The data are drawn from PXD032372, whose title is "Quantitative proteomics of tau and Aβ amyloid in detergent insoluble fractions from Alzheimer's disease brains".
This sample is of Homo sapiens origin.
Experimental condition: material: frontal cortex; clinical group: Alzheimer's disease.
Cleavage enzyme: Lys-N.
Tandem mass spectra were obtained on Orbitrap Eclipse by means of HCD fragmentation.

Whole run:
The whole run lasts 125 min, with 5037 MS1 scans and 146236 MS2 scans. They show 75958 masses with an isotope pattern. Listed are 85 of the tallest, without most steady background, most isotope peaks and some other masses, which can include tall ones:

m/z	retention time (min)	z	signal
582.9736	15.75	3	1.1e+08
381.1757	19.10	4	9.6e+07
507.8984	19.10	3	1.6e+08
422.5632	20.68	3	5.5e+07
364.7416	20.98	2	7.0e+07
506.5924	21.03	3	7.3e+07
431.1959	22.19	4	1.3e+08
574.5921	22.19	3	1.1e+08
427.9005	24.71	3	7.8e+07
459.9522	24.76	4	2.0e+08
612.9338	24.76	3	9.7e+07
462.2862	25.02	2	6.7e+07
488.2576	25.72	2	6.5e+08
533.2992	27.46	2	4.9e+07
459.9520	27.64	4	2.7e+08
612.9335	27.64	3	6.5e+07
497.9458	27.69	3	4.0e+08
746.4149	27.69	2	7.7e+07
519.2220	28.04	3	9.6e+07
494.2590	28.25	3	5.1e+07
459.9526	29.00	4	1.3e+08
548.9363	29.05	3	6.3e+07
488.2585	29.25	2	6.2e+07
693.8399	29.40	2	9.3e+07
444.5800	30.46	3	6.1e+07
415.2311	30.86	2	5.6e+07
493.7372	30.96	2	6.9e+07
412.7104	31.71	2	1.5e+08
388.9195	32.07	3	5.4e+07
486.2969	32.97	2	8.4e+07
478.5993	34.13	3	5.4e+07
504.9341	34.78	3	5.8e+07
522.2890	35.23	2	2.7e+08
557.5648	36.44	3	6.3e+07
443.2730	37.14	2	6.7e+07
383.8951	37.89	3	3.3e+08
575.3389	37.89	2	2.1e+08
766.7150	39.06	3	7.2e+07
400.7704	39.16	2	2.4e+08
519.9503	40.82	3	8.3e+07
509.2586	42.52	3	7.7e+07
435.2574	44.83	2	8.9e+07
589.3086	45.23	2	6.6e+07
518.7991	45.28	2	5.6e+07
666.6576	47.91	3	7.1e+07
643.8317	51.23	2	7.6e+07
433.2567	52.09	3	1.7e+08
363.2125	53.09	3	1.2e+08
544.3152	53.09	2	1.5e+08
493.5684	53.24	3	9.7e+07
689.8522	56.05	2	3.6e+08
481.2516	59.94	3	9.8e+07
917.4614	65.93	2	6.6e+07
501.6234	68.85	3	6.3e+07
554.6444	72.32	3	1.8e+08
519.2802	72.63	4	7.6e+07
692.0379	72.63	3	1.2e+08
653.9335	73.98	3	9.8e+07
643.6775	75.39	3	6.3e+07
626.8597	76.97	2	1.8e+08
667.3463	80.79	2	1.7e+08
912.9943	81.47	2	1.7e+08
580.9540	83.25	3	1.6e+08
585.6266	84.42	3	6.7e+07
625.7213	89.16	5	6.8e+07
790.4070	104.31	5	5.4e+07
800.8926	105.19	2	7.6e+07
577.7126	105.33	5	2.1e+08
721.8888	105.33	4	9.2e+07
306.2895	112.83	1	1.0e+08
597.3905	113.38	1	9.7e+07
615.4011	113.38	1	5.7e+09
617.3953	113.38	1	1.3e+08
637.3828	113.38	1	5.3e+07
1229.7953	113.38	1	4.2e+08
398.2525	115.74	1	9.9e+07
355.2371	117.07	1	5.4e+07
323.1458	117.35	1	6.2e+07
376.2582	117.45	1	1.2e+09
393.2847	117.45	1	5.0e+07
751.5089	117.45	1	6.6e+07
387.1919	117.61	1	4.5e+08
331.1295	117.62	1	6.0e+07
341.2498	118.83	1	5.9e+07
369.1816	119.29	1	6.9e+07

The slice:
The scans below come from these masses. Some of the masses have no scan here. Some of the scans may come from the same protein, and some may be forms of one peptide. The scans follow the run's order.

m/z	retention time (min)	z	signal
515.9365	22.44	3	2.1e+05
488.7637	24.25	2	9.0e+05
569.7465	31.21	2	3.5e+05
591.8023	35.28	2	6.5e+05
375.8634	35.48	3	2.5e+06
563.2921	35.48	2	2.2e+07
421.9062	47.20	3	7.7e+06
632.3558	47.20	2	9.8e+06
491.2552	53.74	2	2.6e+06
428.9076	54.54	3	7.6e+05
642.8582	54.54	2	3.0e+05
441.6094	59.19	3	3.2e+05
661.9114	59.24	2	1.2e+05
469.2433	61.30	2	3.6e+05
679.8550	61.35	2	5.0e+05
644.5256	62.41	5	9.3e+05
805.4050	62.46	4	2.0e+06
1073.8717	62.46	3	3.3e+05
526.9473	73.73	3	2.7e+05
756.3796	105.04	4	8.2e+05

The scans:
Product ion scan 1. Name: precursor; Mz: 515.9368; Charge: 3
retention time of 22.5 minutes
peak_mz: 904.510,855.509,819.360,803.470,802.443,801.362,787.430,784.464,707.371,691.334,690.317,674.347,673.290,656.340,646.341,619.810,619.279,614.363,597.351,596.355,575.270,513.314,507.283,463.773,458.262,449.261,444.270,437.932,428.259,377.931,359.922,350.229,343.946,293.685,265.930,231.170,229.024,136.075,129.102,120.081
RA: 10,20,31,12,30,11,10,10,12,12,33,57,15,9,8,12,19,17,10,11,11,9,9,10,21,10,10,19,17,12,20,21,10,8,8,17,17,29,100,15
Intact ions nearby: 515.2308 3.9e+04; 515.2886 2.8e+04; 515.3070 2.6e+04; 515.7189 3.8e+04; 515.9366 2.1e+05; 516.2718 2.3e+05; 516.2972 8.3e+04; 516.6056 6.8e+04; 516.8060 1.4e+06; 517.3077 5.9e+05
Peptide matches:
1. KRDITLEASRENN 0.99
Fragment matches: y5 at 619.279, y6 at 690.317, y7 at 819.360, b4 at 513.314, b5 at 614.363, b12^2 at 707.371, y6-NH3 at 673.290, b5-H2O at 596.355

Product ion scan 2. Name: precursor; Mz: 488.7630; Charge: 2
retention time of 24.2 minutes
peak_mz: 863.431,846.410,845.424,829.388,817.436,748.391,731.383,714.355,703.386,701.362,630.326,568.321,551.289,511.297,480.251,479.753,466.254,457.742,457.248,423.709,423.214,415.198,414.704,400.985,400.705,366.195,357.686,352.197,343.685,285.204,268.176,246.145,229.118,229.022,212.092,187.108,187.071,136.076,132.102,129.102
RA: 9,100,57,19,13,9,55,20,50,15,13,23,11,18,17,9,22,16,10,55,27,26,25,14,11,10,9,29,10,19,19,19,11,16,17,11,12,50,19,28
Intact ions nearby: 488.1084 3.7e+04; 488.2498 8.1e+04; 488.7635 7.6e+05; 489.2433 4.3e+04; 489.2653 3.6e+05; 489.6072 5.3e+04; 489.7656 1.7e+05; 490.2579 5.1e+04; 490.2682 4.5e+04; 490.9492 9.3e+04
Peptide matches:
1. KRPEGYNL 0.95
Fragment matches: y1 at 132.102, y2 at 246.145, b2 at 285.204, b4 at 511.297, b5 at 568.321, b6 at 731.383, b6^2 at 366.195, b7 at 845.424, b7^2 at 423.214, y2-NH3 at 229.118, b2-NH3 at 268.176, b5-NH3 at 551.289, b6-NH3 at 714.355, b6-NH3^2 at 357.686, b7-NH3^2 at 414.704, a6 at 703.386, a7 at 817.436, p-NH3^2 at 480.251, int. EG at 187.071, imm. Y at 136.076

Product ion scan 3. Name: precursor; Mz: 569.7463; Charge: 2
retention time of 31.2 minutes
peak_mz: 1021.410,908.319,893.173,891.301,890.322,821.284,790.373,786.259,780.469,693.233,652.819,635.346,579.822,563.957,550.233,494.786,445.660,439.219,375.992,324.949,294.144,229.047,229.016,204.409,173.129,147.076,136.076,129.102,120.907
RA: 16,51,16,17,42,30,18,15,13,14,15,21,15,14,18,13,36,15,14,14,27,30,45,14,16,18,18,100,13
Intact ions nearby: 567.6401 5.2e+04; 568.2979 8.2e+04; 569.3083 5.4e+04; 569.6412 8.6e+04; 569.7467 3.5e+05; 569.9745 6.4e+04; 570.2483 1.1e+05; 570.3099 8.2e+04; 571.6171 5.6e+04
Peptide matches:
1. KC(cam)EDC(cam)QSLV 0.99
Fragment matches: b5 at 693.233, b6 at 821.284, b7 at 908.319, b8 at 1021.410, b7-H2O at 890.322, b7-NH3 at 891.301, b7-H2O^2 at 445.660

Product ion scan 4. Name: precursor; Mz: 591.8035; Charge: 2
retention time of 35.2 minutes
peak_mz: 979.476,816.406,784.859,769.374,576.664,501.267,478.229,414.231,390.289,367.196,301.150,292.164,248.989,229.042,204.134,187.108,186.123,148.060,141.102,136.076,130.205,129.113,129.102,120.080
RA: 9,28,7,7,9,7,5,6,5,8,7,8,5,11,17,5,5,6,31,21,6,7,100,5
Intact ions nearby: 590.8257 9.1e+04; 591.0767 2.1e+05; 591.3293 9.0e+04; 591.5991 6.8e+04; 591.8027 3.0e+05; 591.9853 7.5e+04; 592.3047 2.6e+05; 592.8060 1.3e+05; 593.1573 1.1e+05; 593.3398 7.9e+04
Peptide matches:
1. KD(cam)ISLSDYKG 0.35
2. (cam)-KDISLSDYKG 0.30
3. K(cam)DISLSDYKG 0.05
4. another sequence or form 0.30
Fragment matches, taking the likeliest candidate: y2 at 204.134, y3 at 367.196, y7 at 769.374, b2 at 301.150, b3 at 414.231, b4 at 501.267, b7 at 816.406, b8 at 979.476, y2-H2O at 186.123, y2-NH3 at 187.108, imm. Y at 136.076

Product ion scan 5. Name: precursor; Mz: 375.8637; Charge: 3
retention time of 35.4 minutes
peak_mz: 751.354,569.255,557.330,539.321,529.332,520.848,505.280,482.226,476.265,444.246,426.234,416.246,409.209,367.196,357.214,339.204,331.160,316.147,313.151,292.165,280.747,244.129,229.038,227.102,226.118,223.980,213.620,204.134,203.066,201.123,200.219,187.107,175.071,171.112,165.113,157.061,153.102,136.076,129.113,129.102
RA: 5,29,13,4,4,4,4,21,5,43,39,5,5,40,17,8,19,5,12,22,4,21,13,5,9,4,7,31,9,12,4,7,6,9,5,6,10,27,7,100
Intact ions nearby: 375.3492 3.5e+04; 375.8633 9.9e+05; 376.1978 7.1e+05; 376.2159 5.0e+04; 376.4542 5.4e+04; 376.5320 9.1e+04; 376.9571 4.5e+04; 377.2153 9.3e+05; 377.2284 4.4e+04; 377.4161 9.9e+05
Peptide matches:
1. KDISLSDYKG 0.99
Fragment matches: y2 at 204.134, y3 at 367.196, y4 at 482.226, y5 at 569.255, b2 at 244.129, b3 at 357.214, b4 at 444.246, b5 at 557.330, y2-NH3 at 187.107, y7-H2O at 751.354, b2-H2O at 226.118, b2-NH3 at 227.102, b3-H2O at 339.204, b4-H2O at 426.234, b4-H2O^2 at 213.620, b5-H2O at 539.321, a5 at 529.332, int. SD-CO at 175.071, int. IS at 201.123, int. SD at 203.066, int. YK at 292.165, imm. Y at 136.076

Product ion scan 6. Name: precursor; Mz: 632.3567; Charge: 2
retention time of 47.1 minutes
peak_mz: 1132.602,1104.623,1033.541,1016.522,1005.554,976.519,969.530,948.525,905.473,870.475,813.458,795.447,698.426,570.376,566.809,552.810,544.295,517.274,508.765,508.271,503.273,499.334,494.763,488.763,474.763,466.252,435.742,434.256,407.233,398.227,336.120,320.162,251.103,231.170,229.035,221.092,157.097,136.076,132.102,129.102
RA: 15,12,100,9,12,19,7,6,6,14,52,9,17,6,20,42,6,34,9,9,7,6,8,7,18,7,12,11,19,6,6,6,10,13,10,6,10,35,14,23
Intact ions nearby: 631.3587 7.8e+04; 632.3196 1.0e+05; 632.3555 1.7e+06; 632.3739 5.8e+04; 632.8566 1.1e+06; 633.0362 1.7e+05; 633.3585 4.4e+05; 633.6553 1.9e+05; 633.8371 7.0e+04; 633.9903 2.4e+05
Peptide matches:
1. KRTIAQDYGVL 0.99
Fragment matches: y1 at 132.102, y2 at 231.170, b4 at 499.334, b5 at 570.376, b6 at 698.426, b7 at 813.458, b7^2 at 407.233, b8 at 976.519, b8^2 at 488.763, b9 at 1033.541, b9^2 at 517.274, b10 at 1132.602, b10^2 at 566.809, b7-H2O at 795.447, b7-H2O^2 at 398.227, b9-NH3 at 1016.522, b9-H2O^2 at 508.271, b9-NH3^2 at 508.765, a8 at 948.525, int. GV-CO at 129.102, int. GV at 157.097, int. YG at 221.092, int. YGV at 320.162, int. DYG at 336.120, imm. Y at 136.076

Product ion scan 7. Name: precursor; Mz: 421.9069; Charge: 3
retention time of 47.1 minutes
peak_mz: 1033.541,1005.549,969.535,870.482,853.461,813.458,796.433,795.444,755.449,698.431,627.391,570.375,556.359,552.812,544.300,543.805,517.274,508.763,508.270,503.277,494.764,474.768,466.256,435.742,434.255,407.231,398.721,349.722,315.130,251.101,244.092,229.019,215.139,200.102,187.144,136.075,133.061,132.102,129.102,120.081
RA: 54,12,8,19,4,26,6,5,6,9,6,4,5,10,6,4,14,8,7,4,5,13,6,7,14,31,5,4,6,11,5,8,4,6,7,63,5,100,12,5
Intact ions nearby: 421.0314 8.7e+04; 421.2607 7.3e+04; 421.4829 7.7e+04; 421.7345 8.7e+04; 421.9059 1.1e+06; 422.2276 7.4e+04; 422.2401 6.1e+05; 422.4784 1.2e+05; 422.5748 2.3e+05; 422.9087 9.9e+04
The same neutral mass as scan 6, at another charge and at about the same time. The peaks in common include that scan's b5, b6, b7, b7^2, b9, b9^2 and y1.
Peptide matches:
1. KRTIAQDYGVL 0.98
Fragment matches: y1 at 132.102, b5 at 570.375, b6 at 698.431, b6^2 at 349.722, b7 at 813.458, b7^2 at 407.231, b9 at 1033.541, b9^2 at 517.274, b7-H2O at 795.444, b7-NH3 at 796.433, b7-NH3^2 at 398.721, b9-H2O^2 at 508.270, b9-NH3^2 at 508.763, a9 at 1005.549, int. TI-CO at 187.144, int. AQ at 200.102, int. TI at 215.139, int. QD at 244.092, int. AQD at 315.130, imm. Y at 136.075

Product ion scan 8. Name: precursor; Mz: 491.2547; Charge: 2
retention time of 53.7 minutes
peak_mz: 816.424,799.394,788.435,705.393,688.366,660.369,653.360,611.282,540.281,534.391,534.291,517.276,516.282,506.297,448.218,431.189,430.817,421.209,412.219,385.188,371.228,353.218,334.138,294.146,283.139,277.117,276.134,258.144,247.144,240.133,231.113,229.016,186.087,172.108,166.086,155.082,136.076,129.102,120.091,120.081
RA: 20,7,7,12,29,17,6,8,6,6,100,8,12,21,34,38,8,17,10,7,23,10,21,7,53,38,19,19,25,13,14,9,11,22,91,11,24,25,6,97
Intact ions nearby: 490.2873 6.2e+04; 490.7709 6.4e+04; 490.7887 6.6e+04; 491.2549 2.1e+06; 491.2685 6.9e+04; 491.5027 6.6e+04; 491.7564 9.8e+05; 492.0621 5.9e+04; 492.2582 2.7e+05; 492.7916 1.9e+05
Peptide matches:
1. KELYPGQF 0.98
Fragment matches: y1 at 166.086, y2 at 294.146, y4 at 448.218, y5 at 611.282, b2 at 258.144, b3 at 371.228, b4 at 534.291, b6 at 688.366, b7 at 816.424, y2-H2O at 276.134, y2-NH3 at 277.117, y3-NH3 at 334.138, y4-NH3 at 431.189, b2-H2O at 240.133, b3-H2O at 353.218, b4-H2O at 516.282, b7-NH3 at 799.394, a4 at 506.297, a6 at 660.369, int. PG at 155.082, int. GQ at 186.087, int. PGQ at 283.139, imm. F at 120.081, imm. Y at 136.076

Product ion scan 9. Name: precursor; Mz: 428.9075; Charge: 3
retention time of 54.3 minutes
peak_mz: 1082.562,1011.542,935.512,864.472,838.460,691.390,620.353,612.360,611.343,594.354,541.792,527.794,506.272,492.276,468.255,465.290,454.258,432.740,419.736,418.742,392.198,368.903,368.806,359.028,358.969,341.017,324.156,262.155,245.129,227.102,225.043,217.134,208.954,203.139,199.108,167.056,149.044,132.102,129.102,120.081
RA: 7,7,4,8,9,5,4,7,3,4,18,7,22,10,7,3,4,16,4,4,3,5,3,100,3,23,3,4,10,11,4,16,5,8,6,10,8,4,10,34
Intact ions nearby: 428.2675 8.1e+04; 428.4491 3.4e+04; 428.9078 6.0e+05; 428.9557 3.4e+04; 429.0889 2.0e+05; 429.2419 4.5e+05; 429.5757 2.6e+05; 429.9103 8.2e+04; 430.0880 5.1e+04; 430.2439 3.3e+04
Peptide matches:
1. KKHPEPFFALA 0.99
Fragment matches: y2 at 203.139, b2^2 at 129.102, b5 at 620.353, b7 at 864.472, b7^2 at 432.740, b8 at 1011.542, b8^2 at 506.272, b9 at 1082.562, b9^2 at 541.792, int. PEP at 324.156, int. PFF at 392.198, imm. F at 120.081

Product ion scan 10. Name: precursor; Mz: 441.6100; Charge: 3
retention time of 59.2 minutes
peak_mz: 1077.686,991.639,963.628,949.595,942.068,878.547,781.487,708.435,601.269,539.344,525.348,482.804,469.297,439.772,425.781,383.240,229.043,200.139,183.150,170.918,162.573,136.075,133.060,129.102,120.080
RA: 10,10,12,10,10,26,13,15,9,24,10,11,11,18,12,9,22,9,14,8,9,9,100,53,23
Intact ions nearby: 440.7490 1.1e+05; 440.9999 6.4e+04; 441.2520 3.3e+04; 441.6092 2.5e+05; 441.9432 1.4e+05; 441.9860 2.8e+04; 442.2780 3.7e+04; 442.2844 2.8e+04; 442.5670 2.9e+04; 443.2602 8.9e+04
Peptide matches:
1. KAPLSTPRLLIN 0.90
Fragment matches: y1 at 133.060, b2 at 200.139, b9^2 at 482.804, b10 at 1077.686, b10^2 at 539.344, y6-NH3 at 708.435

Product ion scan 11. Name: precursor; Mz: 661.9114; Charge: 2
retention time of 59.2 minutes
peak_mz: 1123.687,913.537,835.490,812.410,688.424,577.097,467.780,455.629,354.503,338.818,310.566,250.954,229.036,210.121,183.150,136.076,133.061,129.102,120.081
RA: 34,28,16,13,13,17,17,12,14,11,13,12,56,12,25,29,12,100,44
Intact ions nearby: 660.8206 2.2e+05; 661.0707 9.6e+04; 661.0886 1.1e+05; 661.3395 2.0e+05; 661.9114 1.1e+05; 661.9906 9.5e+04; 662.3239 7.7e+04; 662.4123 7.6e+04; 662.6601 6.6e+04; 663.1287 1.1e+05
Peptide matches:
1. KAPLSTPRLLIN 0.90
Fragment matches: y1 at 133.061, y8 at 913.537, y10 at 1123.687

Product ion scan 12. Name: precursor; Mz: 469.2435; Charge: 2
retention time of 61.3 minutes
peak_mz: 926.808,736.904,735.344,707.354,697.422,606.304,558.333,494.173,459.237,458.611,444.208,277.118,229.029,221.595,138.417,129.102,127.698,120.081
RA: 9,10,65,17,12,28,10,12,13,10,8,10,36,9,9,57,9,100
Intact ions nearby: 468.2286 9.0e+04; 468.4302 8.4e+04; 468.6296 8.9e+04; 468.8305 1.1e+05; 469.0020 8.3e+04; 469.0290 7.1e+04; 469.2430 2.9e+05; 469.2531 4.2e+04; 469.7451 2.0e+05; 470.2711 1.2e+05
Peptide matches:
1. KLGC(cam)FEIA 0.85
2. another sequence or form 0.15
Fragment matches: b4 at 459.237, b5 at 606.304, b6 at 735.344, a6 at 707.354, int. FE at 277.118, int. GC(cam)FE at 494.173, imm. F at 120.081

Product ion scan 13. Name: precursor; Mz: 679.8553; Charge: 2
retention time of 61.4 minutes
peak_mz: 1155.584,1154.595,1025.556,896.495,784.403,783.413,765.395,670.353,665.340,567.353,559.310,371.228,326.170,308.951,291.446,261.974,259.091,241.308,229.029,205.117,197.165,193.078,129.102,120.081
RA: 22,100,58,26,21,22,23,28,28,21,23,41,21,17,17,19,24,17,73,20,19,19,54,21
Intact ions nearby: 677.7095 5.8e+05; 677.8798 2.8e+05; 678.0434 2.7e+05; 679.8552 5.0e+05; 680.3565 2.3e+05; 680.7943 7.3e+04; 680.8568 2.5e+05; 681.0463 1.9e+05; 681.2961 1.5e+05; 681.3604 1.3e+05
Peptide matches:
1. KEIPVESIEEVS 0.99
Fragment matches: y2 at 205.117, b3 at 371.228, b5 at 567.353, b7 at 783.413, b8 at 896.495, b9 at 1025.556, b10 at 1154.595, int. PVE at 326.170

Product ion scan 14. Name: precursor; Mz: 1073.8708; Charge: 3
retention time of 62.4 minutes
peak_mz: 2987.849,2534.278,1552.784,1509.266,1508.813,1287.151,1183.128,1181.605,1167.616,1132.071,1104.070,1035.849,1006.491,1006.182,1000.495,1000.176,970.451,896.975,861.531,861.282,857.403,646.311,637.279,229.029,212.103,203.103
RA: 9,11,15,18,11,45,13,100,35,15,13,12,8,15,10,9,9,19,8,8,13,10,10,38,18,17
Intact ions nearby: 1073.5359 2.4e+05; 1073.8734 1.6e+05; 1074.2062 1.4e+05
Peptide matches:
1. KELEDLVRREHASIDAQSGAGVPNPSTSASP isolated at M+1 0.60
2. another sequence or form 0.40
Fragment matches: y2 at 203.103, y7 at 646.311, y9 at 857.403, b21^2 at 1132.071, b22^2 at 1181.605, b24^2 at 1287.151, int. PN at 212.103

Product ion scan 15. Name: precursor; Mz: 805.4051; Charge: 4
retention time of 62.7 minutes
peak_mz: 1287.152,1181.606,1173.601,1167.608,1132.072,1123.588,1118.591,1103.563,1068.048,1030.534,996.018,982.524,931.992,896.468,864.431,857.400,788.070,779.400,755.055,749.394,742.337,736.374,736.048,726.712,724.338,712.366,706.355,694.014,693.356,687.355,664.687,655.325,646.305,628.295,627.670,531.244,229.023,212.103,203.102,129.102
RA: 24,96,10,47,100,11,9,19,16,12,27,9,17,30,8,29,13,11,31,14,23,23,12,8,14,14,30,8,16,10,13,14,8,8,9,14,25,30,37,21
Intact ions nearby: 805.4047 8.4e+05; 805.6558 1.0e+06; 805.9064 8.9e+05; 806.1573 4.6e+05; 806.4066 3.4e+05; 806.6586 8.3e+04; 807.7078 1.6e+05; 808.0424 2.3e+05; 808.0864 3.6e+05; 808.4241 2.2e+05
Peptide matches:
1. KELEDLVRREHASIDAQSGAGVPNPSTSASP 0.90
Fragment matches: y2 at 203.102, y7 at 646.305, y9 at 857.400, b15^2 at 896.468, b16^2 at 931.992, b17^2 at 996.018, b18^3 at 693.356, b19^2 at 1068.048, b19^3 at 712.366, b20^2 at 1103.563, b20^3 at 736.048, b21^2 at 1132.072, b21^3 at 755.055, b22^2 at 1181.606, b22^3 at 788.070, b24^2 at 1287.152, y6-H2O at 531.244, y7-H2O at 628.295, y8-H2O at 742.337, b18-H2O^2 at 1030.534, int. PN at 212.103

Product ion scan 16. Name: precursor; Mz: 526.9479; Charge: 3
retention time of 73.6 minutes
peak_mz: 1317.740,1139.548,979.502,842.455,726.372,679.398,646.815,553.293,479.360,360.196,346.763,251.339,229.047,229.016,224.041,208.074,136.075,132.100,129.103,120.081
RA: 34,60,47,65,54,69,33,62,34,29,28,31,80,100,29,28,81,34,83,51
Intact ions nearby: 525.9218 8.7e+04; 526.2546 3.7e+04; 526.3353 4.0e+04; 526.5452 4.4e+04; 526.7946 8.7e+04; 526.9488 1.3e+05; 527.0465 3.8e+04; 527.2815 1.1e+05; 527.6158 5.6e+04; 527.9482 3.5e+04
Peptide matches:
1. KPTIC(cam)HYFMRLL 0.90
Fragment matches: y1 at 132.100, y5 at 679.398, y6 at 842.455, y7 at 979.502, y8 at 1139.548, imm. F at 120.081, imm. Y at 136.075

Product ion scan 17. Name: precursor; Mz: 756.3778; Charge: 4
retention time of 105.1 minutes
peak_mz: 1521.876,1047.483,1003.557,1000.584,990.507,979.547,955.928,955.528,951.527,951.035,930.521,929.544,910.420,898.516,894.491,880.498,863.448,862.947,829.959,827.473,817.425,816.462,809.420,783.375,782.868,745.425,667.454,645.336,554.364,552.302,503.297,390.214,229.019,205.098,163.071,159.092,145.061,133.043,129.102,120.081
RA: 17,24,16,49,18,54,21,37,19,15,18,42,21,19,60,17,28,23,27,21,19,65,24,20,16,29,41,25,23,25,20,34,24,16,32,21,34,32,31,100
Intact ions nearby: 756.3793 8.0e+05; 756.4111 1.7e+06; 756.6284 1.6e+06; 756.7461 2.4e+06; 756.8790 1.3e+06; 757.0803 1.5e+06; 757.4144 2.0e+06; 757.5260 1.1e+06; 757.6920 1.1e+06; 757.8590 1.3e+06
Peptide matches:
1. KAYRDVAWLGEC(cam)DQGC(cam)LALAELLGWK 0.90
Fragment matches: y3 at 390.214, y4 at 503.297, y6 at 745.425, y7 at 816.462, y8 at 929.544, y9 at 1000.584, b8 at 990.507, b9^2 at 552.302, b11^2 at 645.336, b13^2 at 782.868, b18^2 at 1047.483, y1-H2O at 129.102, imm. C(cam) at 133.043, imm. W at 159.092, b13^2 iso1 at 783.375
Apparently also in the isolation window: KGLIAAIC(cam)AGPTALLAHEIGFGS, charge 3, m/z 756.41; its peaks: y2 at 163.071, b6 at 554.364, b7 at 667.454, b9 at 898.516, b16 at 1521.876

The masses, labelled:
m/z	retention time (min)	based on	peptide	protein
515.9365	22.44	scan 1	KRDITLEASRENN	PPP2R2A
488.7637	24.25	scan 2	KRPEGYNL	PPP2R2A (or a close relative)
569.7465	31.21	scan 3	KC(cam)EDC(cam)QSLV	SIRT2
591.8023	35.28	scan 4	KD(cam)ISLSDYKG (only a guess)	PRDX1, if the peptide is right
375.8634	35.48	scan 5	KDISLSDYKG	PRDX1
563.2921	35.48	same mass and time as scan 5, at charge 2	KDISLSDYKG	PRDX1
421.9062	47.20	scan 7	KRTIAQDYGVL	PRDX1
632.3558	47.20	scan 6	KRTIAQDYGVL	PRDX1
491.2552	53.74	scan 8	KELYPGQF	SIRT2 (or a close relative)
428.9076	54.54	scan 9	KKHPEPFFALA	SIRT2
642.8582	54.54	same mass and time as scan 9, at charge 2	KKHPEPFFALA	SIRT2
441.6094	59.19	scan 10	KAPLSTPRLLIN	SIRT2
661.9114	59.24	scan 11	KAPLSTPRLLIN	SIRT2
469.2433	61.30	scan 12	KLGC(cam)FEIA	OGA
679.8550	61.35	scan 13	KEIPVESIEEVS	OGA
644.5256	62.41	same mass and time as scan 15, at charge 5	KELEDLVRREHASIDAQSGAGVPNPSTSASP	SIRT2
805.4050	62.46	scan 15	KELEDLVRREHASIDAQSGAGVPNPSTSASP	SIRT2
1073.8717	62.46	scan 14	KELEDLVRREHASIDAQSGAGVPNPSTSASP isolated at M+1 (uncertain)	SIRT2, if the peptide is right
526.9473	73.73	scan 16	KPTIC(cam)HYFMRLL	SIRT2
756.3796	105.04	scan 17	KAYRDVAWLGEC(cam)DQGC(cam)LALAELLGWK	SIRT2

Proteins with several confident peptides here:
- Scans 1 and 2: 2 peptides of Serine/threonine-protein phosphatase 2A 55 kDa regulatory subunit B alpha isoform (PPP2R2A, P63151). These scans cover residues 129-136 and 374-386 of its 447 residues. 1 of the peptides could also come from a close relative.
- Scans 3, 8, 9, 10, 11, 15, 16 and 17: 7 peptides of NAD-dependent protein deacetylase sirtuin-2 (SIRT2, Q8IXJ6). These scans cover residues 125-155, 220-228, 275-286 and 313-369 of its 389 residues. 1 of the peptides could also come from a close relative. Scan 14 may belong here too.
- Scans 5, 6 and 7: 2 peptides of Peroxiredoxin-1 (PRDX1, Q06830). These scans cover residues 27-36 and 109-119 of its 199 residues. Scan 4 may belong here too.
- Scans 12 and 13: 2 peptides of Protein O-GlcNAcase (OGA, O60502). These scans cover residues 257-268 and 893-900 of its 916 residues.